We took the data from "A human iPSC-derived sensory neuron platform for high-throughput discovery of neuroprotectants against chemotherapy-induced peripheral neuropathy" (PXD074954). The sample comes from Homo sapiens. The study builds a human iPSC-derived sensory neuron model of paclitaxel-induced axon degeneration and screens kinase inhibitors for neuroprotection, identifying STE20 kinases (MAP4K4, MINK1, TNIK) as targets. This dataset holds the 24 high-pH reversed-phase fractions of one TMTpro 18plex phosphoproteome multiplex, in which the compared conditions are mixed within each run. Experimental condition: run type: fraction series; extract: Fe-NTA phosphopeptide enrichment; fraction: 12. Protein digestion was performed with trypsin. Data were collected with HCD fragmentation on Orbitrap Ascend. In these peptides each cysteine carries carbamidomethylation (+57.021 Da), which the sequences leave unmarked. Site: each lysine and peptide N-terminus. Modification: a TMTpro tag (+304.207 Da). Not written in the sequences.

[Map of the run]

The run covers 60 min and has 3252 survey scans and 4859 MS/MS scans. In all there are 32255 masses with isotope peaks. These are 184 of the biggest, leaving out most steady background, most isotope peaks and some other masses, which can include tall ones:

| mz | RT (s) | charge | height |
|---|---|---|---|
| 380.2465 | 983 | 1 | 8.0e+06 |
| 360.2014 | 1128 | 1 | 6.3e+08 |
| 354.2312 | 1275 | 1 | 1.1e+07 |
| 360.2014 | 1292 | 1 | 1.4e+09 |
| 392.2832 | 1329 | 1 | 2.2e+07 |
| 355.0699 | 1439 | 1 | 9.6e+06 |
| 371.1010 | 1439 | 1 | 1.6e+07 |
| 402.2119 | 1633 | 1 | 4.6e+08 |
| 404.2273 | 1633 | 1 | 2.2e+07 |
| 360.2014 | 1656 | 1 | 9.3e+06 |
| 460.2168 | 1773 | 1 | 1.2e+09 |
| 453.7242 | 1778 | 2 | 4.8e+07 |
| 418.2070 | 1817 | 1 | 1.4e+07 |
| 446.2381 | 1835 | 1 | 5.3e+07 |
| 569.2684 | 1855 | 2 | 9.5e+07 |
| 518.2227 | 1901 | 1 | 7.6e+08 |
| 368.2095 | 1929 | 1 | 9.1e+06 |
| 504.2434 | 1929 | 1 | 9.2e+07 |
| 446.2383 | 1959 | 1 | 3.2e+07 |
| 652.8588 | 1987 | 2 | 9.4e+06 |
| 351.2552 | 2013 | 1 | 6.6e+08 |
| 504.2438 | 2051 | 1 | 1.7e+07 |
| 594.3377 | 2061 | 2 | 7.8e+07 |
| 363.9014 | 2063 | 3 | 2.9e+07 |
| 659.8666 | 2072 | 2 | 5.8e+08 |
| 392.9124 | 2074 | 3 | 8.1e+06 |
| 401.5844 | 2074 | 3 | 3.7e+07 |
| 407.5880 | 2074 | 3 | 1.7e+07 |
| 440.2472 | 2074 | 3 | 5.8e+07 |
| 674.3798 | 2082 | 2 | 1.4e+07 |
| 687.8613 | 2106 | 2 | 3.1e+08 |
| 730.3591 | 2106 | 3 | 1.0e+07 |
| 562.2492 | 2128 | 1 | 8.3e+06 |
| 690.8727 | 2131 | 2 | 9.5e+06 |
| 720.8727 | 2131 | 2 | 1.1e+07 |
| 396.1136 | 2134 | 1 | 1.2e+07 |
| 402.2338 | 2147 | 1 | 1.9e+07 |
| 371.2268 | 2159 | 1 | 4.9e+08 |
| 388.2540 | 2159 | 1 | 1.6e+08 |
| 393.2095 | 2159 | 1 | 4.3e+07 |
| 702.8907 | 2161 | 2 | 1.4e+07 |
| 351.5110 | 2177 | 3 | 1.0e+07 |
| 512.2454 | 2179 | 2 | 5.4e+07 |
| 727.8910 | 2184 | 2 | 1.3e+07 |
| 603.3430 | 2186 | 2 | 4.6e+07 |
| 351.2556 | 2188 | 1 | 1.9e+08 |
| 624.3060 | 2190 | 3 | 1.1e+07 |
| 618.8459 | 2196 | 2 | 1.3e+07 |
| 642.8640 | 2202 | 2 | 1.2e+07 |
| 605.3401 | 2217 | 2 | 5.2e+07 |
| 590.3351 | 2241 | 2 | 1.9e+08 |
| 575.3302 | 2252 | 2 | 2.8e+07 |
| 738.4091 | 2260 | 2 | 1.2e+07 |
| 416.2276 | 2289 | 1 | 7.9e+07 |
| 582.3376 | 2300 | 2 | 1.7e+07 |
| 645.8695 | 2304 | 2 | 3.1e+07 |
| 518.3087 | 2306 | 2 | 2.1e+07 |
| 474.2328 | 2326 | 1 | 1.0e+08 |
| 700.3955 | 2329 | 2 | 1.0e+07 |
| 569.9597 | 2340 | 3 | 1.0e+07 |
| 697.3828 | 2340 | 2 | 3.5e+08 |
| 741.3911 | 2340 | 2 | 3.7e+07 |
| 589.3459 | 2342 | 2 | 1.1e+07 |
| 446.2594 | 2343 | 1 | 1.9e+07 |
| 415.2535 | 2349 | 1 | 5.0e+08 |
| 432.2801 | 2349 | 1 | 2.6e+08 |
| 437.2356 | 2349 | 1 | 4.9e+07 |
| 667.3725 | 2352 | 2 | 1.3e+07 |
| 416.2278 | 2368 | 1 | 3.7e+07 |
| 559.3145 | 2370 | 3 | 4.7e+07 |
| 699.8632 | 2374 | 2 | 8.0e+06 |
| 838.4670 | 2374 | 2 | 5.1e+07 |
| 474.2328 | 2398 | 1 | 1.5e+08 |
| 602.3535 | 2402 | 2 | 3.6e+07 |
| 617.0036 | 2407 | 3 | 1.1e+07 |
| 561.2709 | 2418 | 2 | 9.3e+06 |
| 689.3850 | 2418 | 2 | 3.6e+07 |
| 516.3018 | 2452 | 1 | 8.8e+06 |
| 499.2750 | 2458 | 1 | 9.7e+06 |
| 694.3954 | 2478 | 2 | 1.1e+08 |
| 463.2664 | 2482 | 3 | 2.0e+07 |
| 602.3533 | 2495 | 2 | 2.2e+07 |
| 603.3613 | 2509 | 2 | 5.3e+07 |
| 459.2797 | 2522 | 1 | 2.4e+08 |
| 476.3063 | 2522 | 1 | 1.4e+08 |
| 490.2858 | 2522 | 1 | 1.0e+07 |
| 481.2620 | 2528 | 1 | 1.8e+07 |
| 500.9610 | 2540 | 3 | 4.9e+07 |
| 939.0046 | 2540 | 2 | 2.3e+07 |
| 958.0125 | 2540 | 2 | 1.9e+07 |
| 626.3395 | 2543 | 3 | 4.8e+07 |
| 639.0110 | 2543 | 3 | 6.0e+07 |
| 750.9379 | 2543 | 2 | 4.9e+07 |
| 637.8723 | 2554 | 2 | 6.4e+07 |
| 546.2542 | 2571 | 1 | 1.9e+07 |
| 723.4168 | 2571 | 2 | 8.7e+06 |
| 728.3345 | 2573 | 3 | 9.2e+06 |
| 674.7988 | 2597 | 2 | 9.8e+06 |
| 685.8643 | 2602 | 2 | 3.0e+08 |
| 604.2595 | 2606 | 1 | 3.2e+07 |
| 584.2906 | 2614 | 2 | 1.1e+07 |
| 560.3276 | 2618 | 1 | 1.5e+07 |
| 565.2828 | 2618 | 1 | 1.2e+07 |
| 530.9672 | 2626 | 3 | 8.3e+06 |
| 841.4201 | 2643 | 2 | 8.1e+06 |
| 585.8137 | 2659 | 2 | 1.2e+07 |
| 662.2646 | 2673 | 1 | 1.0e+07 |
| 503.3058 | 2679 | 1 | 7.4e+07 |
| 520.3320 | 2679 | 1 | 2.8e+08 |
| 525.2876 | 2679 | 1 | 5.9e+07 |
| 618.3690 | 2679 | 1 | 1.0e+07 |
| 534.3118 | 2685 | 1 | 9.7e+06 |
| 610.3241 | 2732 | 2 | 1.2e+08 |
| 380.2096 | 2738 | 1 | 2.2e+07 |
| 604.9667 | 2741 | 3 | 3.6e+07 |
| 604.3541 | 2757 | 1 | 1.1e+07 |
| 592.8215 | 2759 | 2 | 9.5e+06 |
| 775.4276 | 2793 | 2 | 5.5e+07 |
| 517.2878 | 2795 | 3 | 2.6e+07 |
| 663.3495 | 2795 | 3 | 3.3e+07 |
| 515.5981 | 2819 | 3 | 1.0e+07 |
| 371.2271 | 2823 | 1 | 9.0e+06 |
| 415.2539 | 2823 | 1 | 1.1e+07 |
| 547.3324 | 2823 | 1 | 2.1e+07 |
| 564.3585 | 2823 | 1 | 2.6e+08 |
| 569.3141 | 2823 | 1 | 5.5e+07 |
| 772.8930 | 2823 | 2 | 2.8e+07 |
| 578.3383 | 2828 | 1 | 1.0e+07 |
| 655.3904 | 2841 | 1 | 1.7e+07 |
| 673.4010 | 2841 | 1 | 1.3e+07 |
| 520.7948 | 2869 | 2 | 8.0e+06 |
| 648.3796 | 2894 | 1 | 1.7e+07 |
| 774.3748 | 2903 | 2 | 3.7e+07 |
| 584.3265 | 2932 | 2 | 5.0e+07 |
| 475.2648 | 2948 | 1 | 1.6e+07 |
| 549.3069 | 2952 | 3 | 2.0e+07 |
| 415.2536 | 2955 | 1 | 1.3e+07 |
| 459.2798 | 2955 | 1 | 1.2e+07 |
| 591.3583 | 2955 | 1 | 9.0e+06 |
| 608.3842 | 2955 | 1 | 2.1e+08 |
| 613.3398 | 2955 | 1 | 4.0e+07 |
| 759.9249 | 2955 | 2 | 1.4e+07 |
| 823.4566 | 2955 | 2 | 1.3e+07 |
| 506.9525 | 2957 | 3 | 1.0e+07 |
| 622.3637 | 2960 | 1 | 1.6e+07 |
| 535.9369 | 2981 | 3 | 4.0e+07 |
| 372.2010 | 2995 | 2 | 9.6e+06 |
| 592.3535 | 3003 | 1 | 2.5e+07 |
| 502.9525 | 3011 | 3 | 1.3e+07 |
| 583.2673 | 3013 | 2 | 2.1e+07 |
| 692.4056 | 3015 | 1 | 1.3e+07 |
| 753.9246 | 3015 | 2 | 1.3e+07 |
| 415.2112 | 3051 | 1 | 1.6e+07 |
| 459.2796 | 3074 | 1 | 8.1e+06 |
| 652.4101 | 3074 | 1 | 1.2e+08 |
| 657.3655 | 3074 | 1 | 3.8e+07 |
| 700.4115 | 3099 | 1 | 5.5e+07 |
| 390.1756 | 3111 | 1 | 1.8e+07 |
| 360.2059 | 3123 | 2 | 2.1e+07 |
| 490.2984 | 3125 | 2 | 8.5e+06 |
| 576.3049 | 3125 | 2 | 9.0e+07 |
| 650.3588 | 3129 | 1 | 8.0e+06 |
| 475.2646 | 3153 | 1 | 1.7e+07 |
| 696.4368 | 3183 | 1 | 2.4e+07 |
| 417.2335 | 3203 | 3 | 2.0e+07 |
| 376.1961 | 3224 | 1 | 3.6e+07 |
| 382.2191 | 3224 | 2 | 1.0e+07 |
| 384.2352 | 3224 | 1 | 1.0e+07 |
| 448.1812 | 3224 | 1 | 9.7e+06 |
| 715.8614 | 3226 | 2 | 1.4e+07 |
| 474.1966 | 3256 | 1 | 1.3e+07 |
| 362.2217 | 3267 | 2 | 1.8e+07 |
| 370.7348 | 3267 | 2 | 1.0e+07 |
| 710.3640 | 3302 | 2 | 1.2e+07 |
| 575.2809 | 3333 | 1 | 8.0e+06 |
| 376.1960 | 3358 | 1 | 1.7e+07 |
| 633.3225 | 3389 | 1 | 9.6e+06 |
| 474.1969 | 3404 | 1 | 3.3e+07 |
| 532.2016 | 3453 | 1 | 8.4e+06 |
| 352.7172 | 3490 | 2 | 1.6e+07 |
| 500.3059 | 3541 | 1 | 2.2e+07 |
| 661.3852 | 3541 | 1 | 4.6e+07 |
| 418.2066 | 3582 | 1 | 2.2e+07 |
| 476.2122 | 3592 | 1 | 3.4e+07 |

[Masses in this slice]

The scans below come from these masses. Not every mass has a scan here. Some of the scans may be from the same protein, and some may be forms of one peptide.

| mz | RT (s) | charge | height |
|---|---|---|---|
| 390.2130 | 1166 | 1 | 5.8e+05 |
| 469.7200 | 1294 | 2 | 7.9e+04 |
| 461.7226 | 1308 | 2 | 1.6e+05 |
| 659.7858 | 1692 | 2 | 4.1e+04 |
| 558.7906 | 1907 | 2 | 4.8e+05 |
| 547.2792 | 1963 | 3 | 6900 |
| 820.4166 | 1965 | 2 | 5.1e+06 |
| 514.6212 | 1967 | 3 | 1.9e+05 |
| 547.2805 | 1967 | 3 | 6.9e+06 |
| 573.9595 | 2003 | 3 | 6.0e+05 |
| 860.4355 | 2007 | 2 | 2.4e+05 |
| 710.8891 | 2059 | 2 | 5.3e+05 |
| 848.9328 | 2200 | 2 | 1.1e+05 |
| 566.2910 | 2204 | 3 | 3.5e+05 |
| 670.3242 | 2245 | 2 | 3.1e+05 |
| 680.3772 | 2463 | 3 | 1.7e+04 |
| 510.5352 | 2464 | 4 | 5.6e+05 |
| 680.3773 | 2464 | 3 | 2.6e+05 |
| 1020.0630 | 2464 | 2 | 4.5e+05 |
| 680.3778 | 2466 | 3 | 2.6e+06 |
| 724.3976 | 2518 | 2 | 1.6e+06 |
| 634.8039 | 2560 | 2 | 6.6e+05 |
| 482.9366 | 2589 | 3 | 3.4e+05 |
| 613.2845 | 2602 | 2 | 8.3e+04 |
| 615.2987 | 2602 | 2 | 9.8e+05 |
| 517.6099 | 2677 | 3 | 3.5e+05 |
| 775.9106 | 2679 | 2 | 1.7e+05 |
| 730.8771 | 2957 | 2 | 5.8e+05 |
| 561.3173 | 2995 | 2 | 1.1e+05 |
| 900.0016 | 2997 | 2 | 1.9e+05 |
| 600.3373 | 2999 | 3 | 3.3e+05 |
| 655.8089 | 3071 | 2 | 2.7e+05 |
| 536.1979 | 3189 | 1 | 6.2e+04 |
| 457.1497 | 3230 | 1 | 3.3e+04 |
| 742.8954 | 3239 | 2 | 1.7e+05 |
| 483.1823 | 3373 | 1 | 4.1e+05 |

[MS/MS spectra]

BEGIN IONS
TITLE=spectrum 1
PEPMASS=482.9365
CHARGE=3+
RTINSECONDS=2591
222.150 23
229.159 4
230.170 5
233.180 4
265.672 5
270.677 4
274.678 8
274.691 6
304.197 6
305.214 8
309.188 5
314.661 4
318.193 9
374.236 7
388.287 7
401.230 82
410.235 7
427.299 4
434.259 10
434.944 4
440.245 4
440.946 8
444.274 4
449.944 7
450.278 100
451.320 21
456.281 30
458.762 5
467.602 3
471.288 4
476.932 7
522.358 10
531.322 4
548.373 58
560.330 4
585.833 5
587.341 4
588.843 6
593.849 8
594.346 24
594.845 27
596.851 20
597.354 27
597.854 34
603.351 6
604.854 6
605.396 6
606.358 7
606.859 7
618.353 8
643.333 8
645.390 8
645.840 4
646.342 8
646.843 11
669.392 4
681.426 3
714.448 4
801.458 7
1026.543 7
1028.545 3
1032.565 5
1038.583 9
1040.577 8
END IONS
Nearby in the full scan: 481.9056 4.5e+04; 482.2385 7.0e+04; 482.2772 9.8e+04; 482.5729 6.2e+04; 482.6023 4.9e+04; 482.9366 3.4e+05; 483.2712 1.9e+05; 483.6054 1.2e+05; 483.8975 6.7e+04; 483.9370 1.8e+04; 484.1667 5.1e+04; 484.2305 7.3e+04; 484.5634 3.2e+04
Plausible peptides:
* SRSPS[+79.9663]PK | 90%
Peak identities: b2-H2O++ = 265.672, b2++ = 274.678, y2++ = 274.691, whole tag = 305.214, b3-H2O++ = 309.188, b3++ = 318.193, b5-H3PO4++ = 401.230, parent-H3PO4+++ = 450.278, y1+ = 451.320, parent-H2O+++ = 476.932, b2-NH3+ = 531.322, y2+ = 548.373, b3-NH3+ = 618.353, y4-H3PO4+ = 714.448, b5-H3PO4+ = 801.458

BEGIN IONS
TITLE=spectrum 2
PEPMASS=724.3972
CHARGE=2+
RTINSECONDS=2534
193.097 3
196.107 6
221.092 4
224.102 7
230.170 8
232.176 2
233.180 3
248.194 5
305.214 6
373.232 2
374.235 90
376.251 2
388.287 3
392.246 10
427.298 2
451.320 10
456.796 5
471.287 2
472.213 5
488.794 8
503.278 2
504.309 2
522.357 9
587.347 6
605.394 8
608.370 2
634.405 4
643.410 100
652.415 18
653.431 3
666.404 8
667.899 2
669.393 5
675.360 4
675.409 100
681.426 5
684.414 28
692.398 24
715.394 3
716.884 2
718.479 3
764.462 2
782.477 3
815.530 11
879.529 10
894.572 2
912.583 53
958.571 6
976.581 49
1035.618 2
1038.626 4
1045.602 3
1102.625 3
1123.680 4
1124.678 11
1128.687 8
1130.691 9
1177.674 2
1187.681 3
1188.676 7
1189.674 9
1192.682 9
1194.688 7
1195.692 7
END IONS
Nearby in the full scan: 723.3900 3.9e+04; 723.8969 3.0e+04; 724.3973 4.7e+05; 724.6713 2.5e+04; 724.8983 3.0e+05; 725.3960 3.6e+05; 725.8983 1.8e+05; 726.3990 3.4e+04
Plausible peptides:
* S[+79.9663]PPLM[+15.9949]AK | 99%
Peak identities: whole tag = 305.214, y1+ = 451.320, y6-CH4SO++ = 456.796, b2-H3PO4+ = 471.287, b1+ = 472.213, y6++ = 488.794, y2+ = 522.357, y3-CH4SO+ = 605.394, y3+ = 669.393, parent-H3PO4++ = 675.409, b4-H3PO4+ = 681.426, parent-CH4SO++ = 692.398, parent-H2O++ = 715.394, y4-CH4SO+ = 718.479, y4-H2O+ = 764.462, y4+ = 782.477, y5-CH4SO+ = 815.530, y5+ = 879.529, y6-CH4SO+ = 912.583, y6+ = 976.581

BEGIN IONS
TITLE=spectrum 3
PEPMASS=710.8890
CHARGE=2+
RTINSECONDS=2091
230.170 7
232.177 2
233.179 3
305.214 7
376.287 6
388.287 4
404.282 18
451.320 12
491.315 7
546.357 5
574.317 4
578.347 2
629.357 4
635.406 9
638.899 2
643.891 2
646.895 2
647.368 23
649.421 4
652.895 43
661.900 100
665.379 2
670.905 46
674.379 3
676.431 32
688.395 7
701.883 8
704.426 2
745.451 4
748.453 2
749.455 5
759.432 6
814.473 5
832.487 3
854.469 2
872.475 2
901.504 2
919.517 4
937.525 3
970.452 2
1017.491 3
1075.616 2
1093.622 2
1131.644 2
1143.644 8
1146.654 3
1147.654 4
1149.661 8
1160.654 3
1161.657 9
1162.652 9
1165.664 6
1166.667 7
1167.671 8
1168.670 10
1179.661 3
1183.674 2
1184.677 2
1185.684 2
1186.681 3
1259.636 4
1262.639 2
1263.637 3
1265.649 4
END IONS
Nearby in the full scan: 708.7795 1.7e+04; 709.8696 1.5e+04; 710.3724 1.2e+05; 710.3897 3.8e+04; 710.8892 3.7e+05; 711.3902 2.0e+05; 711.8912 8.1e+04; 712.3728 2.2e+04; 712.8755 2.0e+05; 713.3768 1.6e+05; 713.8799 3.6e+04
Plausible peptides:
* VSSS[+79.9663]PQK | 95%
Peak identities: whole tag = 305.214, a1+ = 376.287, b1+ = 404.282, y1+ = 451.320, b2+ = 491.315, b3+ = 578.347, b4-H3PO4+ = 647.368, parent-H3PO4++ = 661.900, y3+ = 676.431, parent-H2O++ = 701.883, y4-H3PO4+ = 745.451, y5-H3PO4+ = 832.487, b6-H3PO4+ = 872.475, y6-H3PO4+ = 919.517, b6+ = 970.452, y6+ = 1017.491

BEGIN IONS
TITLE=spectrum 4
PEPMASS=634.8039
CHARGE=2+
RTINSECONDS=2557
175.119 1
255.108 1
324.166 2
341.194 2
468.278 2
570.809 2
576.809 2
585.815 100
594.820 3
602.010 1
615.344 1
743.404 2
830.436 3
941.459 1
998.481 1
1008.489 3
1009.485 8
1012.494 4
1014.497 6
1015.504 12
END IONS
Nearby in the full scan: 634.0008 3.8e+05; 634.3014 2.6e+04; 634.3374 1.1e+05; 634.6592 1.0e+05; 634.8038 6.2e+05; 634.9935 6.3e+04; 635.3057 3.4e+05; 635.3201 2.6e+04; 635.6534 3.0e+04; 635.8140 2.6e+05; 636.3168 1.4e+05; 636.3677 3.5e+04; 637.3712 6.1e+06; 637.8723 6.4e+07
Plausible peptides:
* YFQSPS[+79.9663]R | 95%
Peak identities: y1+ = 175.119, y3-H3PO4+ = 341.194, b1+ = 468.278, parent-H3PO4++ = 585.815, b2+ = 615.344, b3+ = 743.404, b4+ = 830.436

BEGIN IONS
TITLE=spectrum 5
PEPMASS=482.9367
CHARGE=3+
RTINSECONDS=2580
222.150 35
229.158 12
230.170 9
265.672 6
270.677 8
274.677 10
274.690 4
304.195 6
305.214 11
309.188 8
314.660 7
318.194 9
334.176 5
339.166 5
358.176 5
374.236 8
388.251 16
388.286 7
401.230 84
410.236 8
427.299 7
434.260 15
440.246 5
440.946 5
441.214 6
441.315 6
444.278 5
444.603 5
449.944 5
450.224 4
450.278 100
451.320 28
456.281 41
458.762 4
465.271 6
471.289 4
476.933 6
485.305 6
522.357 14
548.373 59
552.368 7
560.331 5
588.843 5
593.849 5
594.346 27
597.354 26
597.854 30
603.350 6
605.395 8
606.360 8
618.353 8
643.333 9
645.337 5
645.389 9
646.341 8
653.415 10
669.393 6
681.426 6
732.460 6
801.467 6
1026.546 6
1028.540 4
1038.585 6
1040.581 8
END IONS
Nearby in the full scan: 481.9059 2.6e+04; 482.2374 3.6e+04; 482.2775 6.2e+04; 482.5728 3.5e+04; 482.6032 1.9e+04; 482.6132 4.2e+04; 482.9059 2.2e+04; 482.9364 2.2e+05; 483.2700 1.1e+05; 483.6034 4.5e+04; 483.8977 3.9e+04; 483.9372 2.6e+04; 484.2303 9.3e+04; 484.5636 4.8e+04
The same precursor as scan 1 and at about the same time. A modification may sit on another residue here, which would move the fragments between the two sites. The peaks in common include that scan's y1+, y2+ and y2++.
Plausible peptides:
* S[+79.9663]RSPSPK | 50%
* SRSPS[+79.9663]PK | 25%
* SRS[+79.9663]PSPK | 10%
The peaks do not settle the modification site.
Peak identities (first sequence): b2-H3PO4++ = 265.672, y2++ = 274.690, whole tag = 305.214, b3-H3PO4++ = 309.188, b2++ = 314.660, b3++ = 358.176, b5-H3PO4++ = 401.230, b5-H2O++ = 441.214, b5++ = 450.224, parent-H3PO4+++ = 450.278, y1+ = 451.320, parent-H2O+++ = 476.933, y2+ = 548.373, y4+ = 732.460

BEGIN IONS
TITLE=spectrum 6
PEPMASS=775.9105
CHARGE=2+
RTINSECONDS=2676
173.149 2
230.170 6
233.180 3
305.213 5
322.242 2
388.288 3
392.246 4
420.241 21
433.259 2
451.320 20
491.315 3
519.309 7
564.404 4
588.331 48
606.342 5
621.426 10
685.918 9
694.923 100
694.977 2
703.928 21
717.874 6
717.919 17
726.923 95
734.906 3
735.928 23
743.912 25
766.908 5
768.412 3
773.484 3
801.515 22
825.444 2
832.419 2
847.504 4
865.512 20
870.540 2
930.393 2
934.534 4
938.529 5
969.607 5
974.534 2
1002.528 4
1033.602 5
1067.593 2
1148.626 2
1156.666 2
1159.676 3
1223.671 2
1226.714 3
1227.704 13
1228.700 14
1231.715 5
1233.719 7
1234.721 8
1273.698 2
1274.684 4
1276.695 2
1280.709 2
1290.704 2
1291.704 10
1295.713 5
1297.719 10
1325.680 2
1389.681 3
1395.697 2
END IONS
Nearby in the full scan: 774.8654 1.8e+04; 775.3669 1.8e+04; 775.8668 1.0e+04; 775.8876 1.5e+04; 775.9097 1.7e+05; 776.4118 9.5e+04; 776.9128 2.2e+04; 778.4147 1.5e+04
Plausible peptides:
* DVS[+79.9663]PM[+15.9949]GLK | 99%
Peak identities: whole tag = 305.213, a1+ = 392.246, b1+ = 420.241, y5++ = 433.259, y1+ = 451.320, a2+ = 491.315, b2+ = 519.309, y2+ = 564.404, b3-H3PO4+ = 588.331, y3+ = 621.426, parent-H3PO4++ = 726.923, parent-CH4SO++ = 743.912, parent-H2O++ = 766.908, y5-CH4SO+ = 801.515, b5-H3PO4+ = 832.419, y5+ = 865.512, b5+ = 930.393, y6-H3PO4+ = 934.534, b7-H3PO4+ = 1002.528, y7-H3PO4+ = 1033.602

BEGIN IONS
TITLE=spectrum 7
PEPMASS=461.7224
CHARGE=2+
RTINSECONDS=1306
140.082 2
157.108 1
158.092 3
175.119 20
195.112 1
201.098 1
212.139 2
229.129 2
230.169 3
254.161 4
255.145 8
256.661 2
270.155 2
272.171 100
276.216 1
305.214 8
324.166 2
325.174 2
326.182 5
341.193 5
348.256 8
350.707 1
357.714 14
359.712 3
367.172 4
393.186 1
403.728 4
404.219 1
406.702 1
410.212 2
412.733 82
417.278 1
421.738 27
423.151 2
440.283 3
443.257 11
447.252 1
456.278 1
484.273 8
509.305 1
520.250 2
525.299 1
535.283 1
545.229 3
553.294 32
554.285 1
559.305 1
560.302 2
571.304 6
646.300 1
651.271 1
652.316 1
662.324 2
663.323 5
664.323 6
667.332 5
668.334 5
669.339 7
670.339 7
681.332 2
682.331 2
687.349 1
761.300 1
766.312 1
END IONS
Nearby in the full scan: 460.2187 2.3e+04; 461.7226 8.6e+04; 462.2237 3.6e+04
Plausible peptides: not identified

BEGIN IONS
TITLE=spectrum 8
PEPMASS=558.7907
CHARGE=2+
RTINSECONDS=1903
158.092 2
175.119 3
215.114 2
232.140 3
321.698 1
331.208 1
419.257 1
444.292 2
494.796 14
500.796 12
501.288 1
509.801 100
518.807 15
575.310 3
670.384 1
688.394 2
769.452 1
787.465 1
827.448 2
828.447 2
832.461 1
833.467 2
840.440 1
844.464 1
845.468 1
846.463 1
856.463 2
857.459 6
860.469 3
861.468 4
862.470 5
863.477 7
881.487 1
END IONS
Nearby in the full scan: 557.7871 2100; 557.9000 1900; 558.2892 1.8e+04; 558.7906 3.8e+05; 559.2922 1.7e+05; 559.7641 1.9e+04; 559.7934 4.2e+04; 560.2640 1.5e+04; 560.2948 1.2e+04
Plausible peptides:
* NSS[+79.9663]IVGR | 55%
* NS[+79.9663]SIVGR | 45%
The peaks do not settle the modification site.
Peak identities (first sequence): y1-NH3+ = 158.092, y1+ = 175.119, y2-NH3+ = 215.114, y2+ = 232.140, y3+ = 331.208, b1+ = 419.257, y4+ = 444.292, parent-H3PO4++ = 509.801, b3-H3PO4+ = 575.310, b4-H3PO4+ = 688.394, b5-H3PO4+ = 787.465

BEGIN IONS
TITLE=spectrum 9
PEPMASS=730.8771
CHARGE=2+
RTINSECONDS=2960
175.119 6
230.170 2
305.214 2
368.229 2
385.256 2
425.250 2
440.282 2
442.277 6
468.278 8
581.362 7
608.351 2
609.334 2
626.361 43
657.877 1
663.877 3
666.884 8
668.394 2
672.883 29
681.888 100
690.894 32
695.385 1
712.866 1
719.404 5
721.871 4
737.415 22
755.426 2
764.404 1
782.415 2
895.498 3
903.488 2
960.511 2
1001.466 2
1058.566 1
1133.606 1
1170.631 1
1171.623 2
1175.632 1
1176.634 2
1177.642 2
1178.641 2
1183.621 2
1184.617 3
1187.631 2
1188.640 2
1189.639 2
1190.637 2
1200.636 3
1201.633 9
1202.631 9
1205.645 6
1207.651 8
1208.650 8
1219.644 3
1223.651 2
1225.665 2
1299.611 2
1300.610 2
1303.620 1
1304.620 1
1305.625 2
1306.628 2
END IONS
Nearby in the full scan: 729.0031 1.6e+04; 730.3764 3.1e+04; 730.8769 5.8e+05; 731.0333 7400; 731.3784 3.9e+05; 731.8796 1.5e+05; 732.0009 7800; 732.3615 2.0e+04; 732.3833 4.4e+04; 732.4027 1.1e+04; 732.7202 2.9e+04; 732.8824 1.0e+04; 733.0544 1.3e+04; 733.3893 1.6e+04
Plausible peptides:
* YLSS[+79.9663]PSGPLR | 99%
Peak identities: y1+ = 175.119, whole tag = 305.214, y3-NH3+ = 368.229, y3+ = 385.256, y4-NH3+ = 425.250, a1+ = 440.282, y4+ = 442.277, b1+ = 468.278, b2+ = 581.362, y6-H2O+ = 608.351, y6-NH3+ = 609.334, y6+ = 626.361, b3+ = 668.394, parent-H3PO4++ = 681.888, y7-H3PO4+ = 695.385, parent-H2O++ = 721.871, b4-H3PO4+ = 737.415, y8-H3PO4+ = 782.415, y9-H3PO4+ = 895.498, b6-H2O+ = 1001.466

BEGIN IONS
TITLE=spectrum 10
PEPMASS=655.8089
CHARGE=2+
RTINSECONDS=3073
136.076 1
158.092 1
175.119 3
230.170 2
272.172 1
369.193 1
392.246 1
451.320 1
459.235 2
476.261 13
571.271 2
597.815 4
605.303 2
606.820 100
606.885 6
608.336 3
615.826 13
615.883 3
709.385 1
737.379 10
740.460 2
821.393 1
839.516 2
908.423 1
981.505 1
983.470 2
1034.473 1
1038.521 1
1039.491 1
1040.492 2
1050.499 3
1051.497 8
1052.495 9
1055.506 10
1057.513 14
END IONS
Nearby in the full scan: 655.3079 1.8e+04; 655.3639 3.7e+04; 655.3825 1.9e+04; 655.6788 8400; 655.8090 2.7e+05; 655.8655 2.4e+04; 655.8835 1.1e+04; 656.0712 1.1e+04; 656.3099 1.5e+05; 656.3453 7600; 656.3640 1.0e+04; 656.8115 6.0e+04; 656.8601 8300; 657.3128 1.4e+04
Plausible peptides:
* SFS[+79.9663]EPFGR | 95%
Peak identities: y1-NH3+ = 158.092, y1+ = 175.119, b1+ = 392.246, y4-NH3+ = 459.235, y4+ = 476.261, y5+ = 605.303, parent-H3PO4++ = 606.820, b3-H3PO4+ = 608.336, b4-H3PO4+ = 737.379, y7-H3PO4+ = 821.393, b6-H3PO4+ = 981.505, b7-H3PO4+ = 1038.521

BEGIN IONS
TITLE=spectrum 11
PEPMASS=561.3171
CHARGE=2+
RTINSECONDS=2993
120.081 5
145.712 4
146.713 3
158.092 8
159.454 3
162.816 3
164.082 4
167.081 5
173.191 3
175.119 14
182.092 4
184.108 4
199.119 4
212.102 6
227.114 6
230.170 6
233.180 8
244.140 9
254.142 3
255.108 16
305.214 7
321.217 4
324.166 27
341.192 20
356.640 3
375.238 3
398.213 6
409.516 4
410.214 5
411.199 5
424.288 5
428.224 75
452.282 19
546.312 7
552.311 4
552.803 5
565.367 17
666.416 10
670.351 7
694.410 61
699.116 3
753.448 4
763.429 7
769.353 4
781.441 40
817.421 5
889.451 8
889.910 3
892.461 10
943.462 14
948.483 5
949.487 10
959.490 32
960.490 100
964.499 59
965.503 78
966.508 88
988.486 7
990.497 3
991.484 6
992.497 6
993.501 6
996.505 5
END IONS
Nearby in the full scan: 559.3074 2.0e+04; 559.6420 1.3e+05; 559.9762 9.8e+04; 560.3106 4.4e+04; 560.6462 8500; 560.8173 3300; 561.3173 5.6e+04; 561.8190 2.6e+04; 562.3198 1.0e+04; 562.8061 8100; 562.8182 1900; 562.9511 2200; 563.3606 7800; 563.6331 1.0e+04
Plausible peptides:
* FLESPS[-18.0106]R | 90%
Peak identities: immonium F = 120.081, y1-NH3+ = 158.092, y1+ = 175.119, y2-NH3+ = 227.114, y2+ = 244.140, whole tag = 305.214, y3-NH3+ = 324.166, y3+ = 341.192, y4-H2O+ = 410.214, y4-NH3+ = 411.199, a1+ = 424.288, y4+ = 428.224, b1+ = 452.282, parent-H2O++ = 552.311, parent-NH3++ = 552.803, b2+ = 565.367, a3+ = 666.416, y6+ = 670.351, b3+ = 694.410, a4+ = 753.448, b4-H2O+ = 763.429, b4+ = 781.441

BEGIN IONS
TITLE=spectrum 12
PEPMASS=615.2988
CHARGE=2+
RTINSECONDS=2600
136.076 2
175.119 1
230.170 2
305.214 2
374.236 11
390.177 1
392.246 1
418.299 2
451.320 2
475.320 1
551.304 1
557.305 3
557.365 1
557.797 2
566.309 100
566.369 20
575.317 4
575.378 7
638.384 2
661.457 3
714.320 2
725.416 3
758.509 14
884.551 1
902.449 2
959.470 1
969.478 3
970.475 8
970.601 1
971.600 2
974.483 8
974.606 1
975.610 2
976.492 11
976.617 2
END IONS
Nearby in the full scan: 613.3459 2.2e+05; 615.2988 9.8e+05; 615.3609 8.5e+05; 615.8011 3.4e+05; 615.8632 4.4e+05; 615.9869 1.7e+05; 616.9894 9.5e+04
Plausible peptides:
* LGYSYS[+79.9663]R | 90%
Peak identities: immonium Y = 136.076, y1+ = 175.119, whole tag = 305.214, b1+ = 418.299, b2+ = 475.320, parent-H3PO4++ = 566.309, b3+ = 638.384, y6-H3PO4+ = 714.320, b4+ = 725.416

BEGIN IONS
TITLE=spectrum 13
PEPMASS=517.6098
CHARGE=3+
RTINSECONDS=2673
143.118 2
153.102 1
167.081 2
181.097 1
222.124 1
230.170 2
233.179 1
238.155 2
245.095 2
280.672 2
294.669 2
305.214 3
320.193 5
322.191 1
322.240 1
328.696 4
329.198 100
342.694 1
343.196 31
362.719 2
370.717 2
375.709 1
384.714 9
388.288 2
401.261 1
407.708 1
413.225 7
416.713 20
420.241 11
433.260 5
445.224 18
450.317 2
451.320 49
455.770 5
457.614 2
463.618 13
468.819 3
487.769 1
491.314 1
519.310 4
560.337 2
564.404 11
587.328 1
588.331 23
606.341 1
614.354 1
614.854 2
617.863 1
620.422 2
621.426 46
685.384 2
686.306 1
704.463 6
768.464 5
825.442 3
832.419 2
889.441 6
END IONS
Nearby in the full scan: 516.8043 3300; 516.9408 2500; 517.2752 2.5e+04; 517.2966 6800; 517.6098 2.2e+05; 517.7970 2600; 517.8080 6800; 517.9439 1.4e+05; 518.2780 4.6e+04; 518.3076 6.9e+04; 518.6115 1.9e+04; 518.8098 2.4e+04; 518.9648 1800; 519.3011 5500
Same neutral mass as scan 6, in a different charge state and at about the same time. The peaks in common include scan 6's b1+, b2+, y1+, y2+, y3+ and y5++.
Plausible peptides:
* DVS[+79.9663]PM[+15.9949]GLK | 99%
Peak identities: whole tag = 305.214, y5-CH4SO++ = 401.261, b1+ = 420.241, y5++ = 433.260, y1+ = 451.320, a2+ = 491.314, b2+ = 519.310, y2+ = 564.404, b3-H3PO4+ = 588.331, y3+ = 621.426, b4-H3PO4+ = 685.384, b3+ = 686.306, y4-CH4SO+ = 704.463, y4+ = 768.464, b5-H3PO4+ = 832.419, b6-H3PO4+ = 889.441

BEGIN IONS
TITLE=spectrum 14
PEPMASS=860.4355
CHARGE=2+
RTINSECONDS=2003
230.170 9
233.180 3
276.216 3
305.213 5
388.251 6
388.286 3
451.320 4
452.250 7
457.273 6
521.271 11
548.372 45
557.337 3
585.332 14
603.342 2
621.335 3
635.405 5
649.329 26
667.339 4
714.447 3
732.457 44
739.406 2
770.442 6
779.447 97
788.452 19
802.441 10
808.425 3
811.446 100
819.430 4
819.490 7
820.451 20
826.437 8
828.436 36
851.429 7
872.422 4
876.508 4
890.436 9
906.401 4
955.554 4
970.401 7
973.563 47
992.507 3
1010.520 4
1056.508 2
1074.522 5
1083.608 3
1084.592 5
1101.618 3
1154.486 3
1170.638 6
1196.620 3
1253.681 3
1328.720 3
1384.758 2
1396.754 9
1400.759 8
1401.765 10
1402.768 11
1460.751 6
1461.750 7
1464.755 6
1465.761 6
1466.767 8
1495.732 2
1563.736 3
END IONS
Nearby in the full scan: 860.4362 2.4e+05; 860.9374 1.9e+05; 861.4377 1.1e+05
Plausible peptides:
* M[+15.9949]S[+79.9663]QPGSPSPK | 99%
Peak identities: whole tag = 305.213, y1+ = 451.320, b1+ = 452.250, b2-H3PO4+ = 521.271, y2+ = 548.372, y3+ = 635.405, b3-H3PO4+ = 649.329, y4-H2O+ = 714.447, y4+ = 732.457, parent-H3PO4++ = 811.446, y5+ = 819.490, parent-CH4SO++ = 828.436, parent-H2O++ = 851.429, y6+ = 876.508, b6-H3PO4+ = 890.436, y7-H2O+ = 955.554, b6-H2O+ = 970.401, y7+ = 973.563, b8-H3PO4+ = 1074.522, y8-H2O+ = 1083.608, y8-NH3+ = 1084.592, y8+ = 1101.618, b8-H2O+ = 1154.486, y9-H3PO4+ = 1170.638

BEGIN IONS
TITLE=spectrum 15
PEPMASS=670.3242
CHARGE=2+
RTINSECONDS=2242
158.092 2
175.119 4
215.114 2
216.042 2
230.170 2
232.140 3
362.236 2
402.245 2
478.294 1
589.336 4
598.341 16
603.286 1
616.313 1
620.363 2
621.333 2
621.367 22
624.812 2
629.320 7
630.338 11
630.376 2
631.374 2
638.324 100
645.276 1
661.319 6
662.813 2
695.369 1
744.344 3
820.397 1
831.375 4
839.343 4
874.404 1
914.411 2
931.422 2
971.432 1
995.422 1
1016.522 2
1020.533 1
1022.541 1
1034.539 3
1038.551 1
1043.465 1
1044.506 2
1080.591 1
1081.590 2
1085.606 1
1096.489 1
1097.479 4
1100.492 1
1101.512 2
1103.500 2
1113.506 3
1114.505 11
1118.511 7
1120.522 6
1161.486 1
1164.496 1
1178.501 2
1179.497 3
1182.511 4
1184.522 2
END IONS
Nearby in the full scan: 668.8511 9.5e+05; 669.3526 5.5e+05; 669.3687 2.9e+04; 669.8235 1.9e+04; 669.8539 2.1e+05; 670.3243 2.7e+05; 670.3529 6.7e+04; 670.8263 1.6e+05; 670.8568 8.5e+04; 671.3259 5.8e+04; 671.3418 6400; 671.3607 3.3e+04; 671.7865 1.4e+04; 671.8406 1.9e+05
Plausible peptides:
* GM[+15.9949]SVY[+79.9663]GLGR | 90%
Peak identities: y1-NH3+ = 158.092, y1+ = 175.119, y2-NH3+ = 215.114, immonium Y(ph) = 216.042, y2+ = 232.140, b1+ = 362.236, y4+ = 402.245, parent-H3PO4++ = 621.333, b4-CH4SO+ = 631.374, parent-CH4SO++ = 638.324, y5+ = 645.276, parent-H2O++ = 661.319, b4+ = 695.369, y6+ = 744.344, y7+ = 831.375, b5-CH4SO+ = 874.404, y8-CH4SO+ = 914.411, b6-CH4SO+ = 931.422, b6+ = 995.422, b7-CH4SO+ = 1044.506

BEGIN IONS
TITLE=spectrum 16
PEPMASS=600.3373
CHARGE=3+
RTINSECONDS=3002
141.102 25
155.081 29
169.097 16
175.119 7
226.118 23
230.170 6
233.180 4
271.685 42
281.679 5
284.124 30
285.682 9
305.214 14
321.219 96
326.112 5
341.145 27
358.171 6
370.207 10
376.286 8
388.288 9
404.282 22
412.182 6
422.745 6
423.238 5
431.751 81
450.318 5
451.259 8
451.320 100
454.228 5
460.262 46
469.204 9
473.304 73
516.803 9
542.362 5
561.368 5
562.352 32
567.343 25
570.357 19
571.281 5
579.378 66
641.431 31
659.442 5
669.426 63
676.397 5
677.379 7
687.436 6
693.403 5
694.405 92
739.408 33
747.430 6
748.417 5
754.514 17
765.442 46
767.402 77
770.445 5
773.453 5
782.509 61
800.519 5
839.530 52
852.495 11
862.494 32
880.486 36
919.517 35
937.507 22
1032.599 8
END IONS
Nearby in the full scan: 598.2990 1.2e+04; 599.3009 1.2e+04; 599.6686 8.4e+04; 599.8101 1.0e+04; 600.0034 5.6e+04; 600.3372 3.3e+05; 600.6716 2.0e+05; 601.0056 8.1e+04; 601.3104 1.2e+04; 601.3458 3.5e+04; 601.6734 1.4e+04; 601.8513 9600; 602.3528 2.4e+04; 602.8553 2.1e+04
Plausible peptides:
* VS[+79.9663]PVLGPADQK | 99%
Peak identities: int(PA-CO) = 141.102, int(GP) = 155.081, int(PA) = 169.097, int(GPA) = 226.118, y2-NH3++ = 281.679, int(PAD) = 284.124, whole tag = 305.214, int(GPAD) = 341.145, a1+ = 376.286, b1+ = 404.282, int(PADQ) = 412.182, y5-H2O++ = 422.745, y5-NH3++ = 423.238, y5++ = 431.751, y6-H2O++ = 451.259, y1+ = 451.320, y6++ = 460.262, b2-H3PO4+ = 473.304, y7++ = 516.803, y2-H2O+ = 561.368, y2-NH3+ = 562.352, b3-H3PO4+ = 570.357, b2+ = 571.281, y2+ = 579.378, b4-H3PO4+ = 669.426, y3-H2O+ = 676.397, y3-NH3+ = 677.379, y3+ = 694.405, a4+ = 739.408, y4-H2O+ = 747.430, y4-NH3+ = 748.417, y4+ = 765.442, b4+ = 767.402, b5-H3PO4+ = 782.509, b6-H3PO4+ = 839.530, a5+ = 852.495, y5+ = 862.494, b5+ = 880.486, y6+ = 919.517, b6+ = 937.507, y7+ = 1032.599

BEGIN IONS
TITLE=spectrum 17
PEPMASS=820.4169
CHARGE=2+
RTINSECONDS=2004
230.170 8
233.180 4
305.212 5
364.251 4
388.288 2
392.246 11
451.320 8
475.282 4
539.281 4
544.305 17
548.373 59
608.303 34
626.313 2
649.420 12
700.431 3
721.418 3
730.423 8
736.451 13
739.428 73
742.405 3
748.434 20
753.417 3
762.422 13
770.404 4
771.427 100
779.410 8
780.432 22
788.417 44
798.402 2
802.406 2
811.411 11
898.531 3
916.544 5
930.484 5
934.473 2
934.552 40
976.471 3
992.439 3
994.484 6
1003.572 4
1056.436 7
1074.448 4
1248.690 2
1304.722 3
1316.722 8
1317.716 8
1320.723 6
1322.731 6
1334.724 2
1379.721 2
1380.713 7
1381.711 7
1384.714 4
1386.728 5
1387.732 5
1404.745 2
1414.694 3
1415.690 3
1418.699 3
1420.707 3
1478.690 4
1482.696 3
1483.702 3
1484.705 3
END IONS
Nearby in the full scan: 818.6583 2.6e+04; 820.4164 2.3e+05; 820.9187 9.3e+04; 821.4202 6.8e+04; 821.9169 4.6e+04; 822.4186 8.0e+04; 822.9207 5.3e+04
Plausible peptides:
* SM[+15.9949]S[+79.9663]PTSTPK | 98%
Peak identities: whole tag = 305.212, a1+ = 364.251, b1+ = 392.246, y1+ = 451.320, b2-CH4SO+ = 475.282, b2+ = 539.281, y2+ = 548.373, b3-H3PO4+ = 608.303, y3+ = 649.420, y4+ = 736.451, parent-H3PO4++ = 771.427, parent-CH4SO++ = 788.417, parent-H2O++ = 811.411, y6-H2O+ = 916.544, y6+ = 934.552, b7-H3PO4+ = 994.484, y7-H3PO4+ = 1003.572, b7-H2O+ = 1074.448

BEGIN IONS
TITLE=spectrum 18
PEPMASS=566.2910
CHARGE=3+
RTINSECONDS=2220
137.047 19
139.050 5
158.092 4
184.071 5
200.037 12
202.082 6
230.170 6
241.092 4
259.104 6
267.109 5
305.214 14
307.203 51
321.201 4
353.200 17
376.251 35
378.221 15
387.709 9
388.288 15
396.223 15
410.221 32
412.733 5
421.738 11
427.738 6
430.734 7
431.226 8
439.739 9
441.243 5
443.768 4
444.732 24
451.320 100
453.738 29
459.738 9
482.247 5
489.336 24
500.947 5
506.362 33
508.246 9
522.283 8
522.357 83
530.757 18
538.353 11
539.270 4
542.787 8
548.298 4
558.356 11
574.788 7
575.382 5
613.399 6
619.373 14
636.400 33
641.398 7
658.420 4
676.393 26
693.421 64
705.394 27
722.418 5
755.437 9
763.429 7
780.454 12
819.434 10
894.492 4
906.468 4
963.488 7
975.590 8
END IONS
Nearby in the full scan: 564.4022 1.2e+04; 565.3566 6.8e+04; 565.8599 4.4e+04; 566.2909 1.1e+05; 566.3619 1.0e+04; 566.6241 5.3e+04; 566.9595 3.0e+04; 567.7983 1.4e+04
Plausible peptides:
* ALS[+79.9663]M[+15.9949]NSGNAK | 99%
Peak identities: int(NS-H2O) = 184.071, int(NS) = 202.082, int(NSG-H2O) = 241.092, int(NSG) = 259.104, whole tag = 305.214, b1+ = 376.251, y1+ = 451.320, b2+ = 489.336, y2+ = 522.357, b3-H3PO4+ = 558.356, y3-NH3+ = 619.373, y3+ = 636.400, y4-NH3+ = 676.393, y4+ = 693.421, b4-H3PO4+ = 705.394, y5-NH3+ = 763.429, y5+ = 780.454, b5-H3PO4+ = 819.434, y6+ = 894.492, b6-H3PO4+ = 906.468, b7-H3PO4+ = 963.488

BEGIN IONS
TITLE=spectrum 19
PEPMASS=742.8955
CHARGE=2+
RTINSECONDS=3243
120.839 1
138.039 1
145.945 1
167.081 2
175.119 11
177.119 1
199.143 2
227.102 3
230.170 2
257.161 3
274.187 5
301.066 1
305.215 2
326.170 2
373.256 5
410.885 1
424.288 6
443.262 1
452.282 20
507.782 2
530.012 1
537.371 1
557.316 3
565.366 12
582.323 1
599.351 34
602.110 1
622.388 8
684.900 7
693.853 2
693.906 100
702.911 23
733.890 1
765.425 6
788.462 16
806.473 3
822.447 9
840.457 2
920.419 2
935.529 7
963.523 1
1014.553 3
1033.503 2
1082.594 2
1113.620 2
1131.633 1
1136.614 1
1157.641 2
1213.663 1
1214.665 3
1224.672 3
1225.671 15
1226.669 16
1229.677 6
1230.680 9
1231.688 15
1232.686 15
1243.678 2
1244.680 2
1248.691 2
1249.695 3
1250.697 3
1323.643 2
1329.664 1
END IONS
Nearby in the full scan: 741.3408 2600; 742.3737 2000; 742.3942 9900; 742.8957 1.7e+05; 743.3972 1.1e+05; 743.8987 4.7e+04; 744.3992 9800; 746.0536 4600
Plausible peptides:
* FIGPS[+79.9663]PEVVR | 99%
Peak identities: y1+ = 175.119, int(VV) = 199.143, int(PE) = 227.102, y2-NH3+ = 257.161, y2+ = 274.187, whole tag = 305.215, int(PEV) = 326.170, y3+ = 373.256, a1+ = 424.288, b1+ = 452.282, a2+ = 537.371, b2+ = 565.366, y5-NH3+ = 582.323, y5+ = 599.351, b3+ = 622.388, parent-H3PO4++ = 693.906, parent-H2O++ = 733.890, y7-H3PO4+ = 765.425, b5-H3PO4+ = 788.462, y8-H3PO4+ = 822.447, y8+ = 920.419, y9-H3PO4+ = 935.529, b7-H3PO4+ = 1014.553, y9+ = 1033.503, b8-H3PO4+ = 1113.620

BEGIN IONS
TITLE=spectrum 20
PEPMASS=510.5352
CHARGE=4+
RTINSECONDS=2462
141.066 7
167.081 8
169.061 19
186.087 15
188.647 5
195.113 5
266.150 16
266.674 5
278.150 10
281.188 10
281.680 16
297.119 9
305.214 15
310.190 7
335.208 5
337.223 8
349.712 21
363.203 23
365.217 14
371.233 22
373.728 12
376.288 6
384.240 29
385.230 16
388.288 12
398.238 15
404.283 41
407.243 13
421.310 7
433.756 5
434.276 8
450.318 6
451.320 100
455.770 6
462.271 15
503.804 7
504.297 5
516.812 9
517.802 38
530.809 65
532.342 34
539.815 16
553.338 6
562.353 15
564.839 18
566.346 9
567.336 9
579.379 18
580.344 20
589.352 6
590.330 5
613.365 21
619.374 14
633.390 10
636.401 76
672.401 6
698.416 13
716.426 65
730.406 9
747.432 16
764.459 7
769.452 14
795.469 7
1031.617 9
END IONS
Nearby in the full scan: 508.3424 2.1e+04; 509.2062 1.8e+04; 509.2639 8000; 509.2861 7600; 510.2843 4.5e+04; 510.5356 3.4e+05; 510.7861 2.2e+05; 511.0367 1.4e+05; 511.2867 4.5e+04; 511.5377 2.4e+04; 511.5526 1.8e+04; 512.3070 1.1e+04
Plausible peptides:
* VQTT[+79.9663]PPPAVQGQK | 98%
Peak identities: int(QG) = 186.087, int(PP) = 195.113, int(PPA) = 266.150, y2-NH3++ = 281.680, whole tag = 305.214, y3-NH3++ = 310.190, int(PPPA) = 363.203, int(PPAV) = 365.217, a1+ = 376.288, b1+ = 404.283, y1+ = 451.320, int(PPPAV) = 462.271, b2+ = 532.342, y2-NH3+ = 562.353, y8++ = 564.839, y2+ = 579.379, int(PPPAVQ) = 590.330, y9++ = 613.365, y3-NH3+ = 619.374, b3+ = 633.390, y3+ = 636.401, b4-H3PO4+ = 716.426, y4-NH3+ = 747.432, y4+ = 764.459, y7+ = 1031.617

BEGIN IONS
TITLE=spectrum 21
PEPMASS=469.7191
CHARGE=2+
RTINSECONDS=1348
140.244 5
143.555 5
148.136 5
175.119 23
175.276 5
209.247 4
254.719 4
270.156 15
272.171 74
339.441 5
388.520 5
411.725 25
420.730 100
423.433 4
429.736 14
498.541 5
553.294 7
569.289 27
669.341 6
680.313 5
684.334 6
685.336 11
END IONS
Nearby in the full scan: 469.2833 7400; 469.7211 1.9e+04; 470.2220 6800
Plausible peptides: unknown

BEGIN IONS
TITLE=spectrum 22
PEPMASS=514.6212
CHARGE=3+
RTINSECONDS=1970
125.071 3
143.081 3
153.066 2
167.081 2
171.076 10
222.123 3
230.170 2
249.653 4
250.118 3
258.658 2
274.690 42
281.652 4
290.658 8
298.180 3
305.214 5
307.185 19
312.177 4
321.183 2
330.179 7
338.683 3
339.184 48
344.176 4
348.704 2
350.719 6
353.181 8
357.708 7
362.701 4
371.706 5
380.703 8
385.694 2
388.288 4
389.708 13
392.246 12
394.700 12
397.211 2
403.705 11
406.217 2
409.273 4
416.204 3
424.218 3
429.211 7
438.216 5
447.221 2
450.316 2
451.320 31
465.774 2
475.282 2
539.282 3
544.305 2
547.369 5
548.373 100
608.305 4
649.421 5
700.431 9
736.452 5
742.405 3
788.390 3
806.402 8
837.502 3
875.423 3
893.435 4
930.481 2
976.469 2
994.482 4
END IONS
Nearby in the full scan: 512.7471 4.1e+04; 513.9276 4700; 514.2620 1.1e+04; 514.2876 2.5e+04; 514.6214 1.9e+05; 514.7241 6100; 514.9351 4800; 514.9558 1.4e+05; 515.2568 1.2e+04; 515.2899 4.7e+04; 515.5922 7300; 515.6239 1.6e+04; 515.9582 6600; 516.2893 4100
Against scan 17, this peptide measures about 97.98 Da lighter. The peaks in common include that scan's b1+, b2+, y1+, y2+, y3+ and y4+.
Plausible peptides:
* SM[+15.9949]S[-18.0106]PTSTPK | 85%
Peak identities: int(S[-18.0106]P) = 167.081, y2++ = 274.690, whole tag = 305.214, b1+ = 392.246, y1+ = 451.320, b2-CH4SO+ = 475.282, b2+ = 539.282, b3-CH4SO+ = 544.305, y2+ = 548.373, b3+ = 608.305, y3+ = 649.421, y4+ = 736.452, b5-CH4SO+ = 742.405, b5-H2O+ = 788.390, b5+ = 806.402, y5+ = 837.502, b6-H2O+ = 875.423, b6+ = 893.435, b7-CH4SO+ = 930.481, b7-H2O+ = 976.469, b7+ = 994.482

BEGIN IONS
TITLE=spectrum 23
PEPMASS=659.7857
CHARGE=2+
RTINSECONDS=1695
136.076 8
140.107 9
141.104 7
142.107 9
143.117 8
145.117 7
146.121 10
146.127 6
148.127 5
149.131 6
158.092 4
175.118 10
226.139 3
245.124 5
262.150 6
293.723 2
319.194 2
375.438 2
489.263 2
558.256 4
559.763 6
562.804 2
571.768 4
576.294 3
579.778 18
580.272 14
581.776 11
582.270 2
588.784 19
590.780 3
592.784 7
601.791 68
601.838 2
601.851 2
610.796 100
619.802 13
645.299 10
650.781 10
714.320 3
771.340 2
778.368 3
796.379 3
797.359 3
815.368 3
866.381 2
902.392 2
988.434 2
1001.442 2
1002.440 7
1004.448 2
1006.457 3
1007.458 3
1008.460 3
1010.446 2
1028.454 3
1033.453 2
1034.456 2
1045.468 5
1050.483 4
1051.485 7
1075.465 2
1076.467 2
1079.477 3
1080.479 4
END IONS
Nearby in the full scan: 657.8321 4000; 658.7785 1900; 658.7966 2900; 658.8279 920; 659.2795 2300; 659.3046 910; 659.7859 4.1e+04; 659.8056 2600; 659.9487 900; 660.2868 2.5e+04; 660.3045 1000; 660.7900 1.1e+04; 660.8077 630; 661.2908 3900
Plausible peptides: unknown

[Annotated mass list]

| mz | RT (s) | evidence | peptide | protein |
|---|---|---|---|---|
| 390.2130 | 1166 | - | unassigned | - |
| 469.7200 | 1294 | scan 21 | unassigned | - |
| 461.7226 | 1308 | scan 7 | unassigned | - |
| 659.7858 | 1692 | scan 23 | unassigned | - |
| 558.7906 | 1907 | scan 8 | NSS[+79.9663]IVGR (site uncertain) | DOCK7 (or a close relative) |
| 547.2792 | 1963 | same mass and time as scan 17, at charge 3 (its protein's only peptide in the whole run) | SM[+15.9949]S[+79.9663]PTSTPK | PCF11 (rests on one peptide) |
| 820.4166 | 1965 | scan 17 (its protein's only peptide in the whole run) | SM[+15.9949]S[+79.9663]PTSTPK | PCF11 (rests on one peptide) |
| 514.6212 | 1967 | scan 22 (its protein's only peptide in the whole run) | SM[+15.9949]S[-18.0106]PTSTPK | PCF11 (rests on one peptide) |
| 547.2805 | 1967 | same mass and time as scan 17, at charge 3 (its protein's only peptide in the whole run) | SM[+15.9949]S[+79.9663]PTSTPK | PCF11 (rests on one peptide) |
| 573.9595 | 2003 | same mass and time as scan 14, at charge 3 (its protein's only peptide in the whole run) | M[+15.9949]S[+79.9663]QPGSPSPK | CHD4 (rests on one peptide) |
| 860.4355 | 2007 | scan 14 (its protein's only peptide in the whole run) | M[+15.9949]S[+79.9663]QPGSPSPK | CHD4 (rests on one peptide) |
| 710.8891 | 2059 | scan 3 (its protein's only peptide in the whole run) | VSSS[+79.9663]PQK | RAI1 (rests on one peptide) |
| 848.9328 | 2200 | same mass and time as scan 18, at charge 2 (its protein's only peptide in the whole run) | ALS[+79.9663]M[+15.9949]NSGNAK | SLC4A8 (rests on one peptide) |
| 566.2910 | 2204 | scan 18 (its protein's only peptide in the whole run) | ALS[+79.9663]M[+15.9949]NSGNAK | SLC4A8 (rests on one peptide) |
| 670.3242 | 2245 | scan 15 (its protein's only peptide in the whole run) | GM[+15.9949]SVY[+79.9663]GLGR | CNN3 (rests on one peptide) |
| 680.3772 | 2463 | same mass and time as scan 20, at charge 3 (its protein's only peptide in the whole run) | VQTT[+79.9663]PPPAVQGQK | AAK1 (rests on one peptide) |
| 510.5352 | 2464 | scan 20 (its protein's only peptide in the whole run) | VQTT[+79.9663]PPPAVQGQK | AAK1 (rests on one peptide) |
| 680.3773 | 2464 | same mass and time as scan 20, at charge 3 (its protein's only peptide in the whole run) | VQTT[+79.9663]PPPAVQGQK | AAK1 (rests on one peptide) |
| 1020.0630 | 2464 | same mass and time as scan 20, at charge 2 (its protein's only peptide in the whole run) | VQTT[+79.9663]PPPAVQGQK | AAK1 (rests on one peptide) |
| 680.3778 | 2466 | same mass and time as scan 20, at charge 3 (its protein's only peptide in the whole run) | VQTT[+79.9663]PPPAVQGQK | AAK1 (rests on one peptide) |
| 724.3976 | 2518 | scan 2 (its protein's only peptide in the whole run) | S[+79.9663]PPLM[+15.9949]AK | DENND4C (rests on one peptide) |
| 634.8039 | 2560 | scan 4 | YFQSPS[+79.9663]R | SRSF7 |
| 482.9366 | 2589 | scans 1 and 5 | SRSPS[+79.9663]PK | SRSF7 (or a close relative) |
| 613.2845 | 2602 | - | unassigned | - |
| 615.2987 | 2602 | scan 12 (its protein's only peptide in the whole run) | LGYSYS[+79.9663]R | EHBP1 (rests on one peptide) |
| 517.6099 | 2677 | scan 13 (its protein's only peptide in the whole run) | DVS[+79.9663]PM[+15.9949]GLK | CACNG4 (rests on one peptide) |
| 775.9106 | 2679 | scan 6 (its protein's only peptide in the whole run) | DVS[+79.9663]PM[+15.9949]GLK | CACNG4 (rests on one peptide) |
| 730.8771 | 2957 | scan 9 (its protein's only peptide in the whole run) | YLSS[+79.9663]PSGPLR | AKNA (rests on one peptide) |
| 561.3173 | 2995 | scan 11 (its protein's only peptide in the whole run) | FLESPS[-18.0106]R | YEATS2 (rests on one peptide) |
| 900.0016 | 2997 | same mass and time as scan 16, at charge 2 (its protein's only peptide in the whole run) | VS[+79.9663]PVLGPADQK | ALMS1 (rests on one peptide) |
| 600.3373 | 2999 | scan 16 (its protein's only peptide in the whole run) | VS[+79.9663]PVLGPADQK | ALMS1 (rests on one peptide) |
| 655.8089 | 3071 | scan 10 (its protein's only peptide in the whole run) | SFS[+79.9663]EPFGR | MLF1 (rests on one peptide) |
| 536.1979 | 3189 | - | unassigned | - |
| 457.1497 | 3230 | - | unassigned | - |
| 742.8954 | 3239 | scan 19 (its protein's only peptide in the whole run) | FIGPS[+79.9663]PEVVR | PC (rests on one peptide) |
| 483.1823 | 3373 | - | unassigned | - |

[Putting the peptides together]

- Scans 1, 4 and 5: 2 peptides of Serine/arginine-rich splicing factor 7 (SRSF7, Q16629). These scans cover residues 189-195 and 213-219 of its 238 residues. 1 of the peptides could also come from a close relative.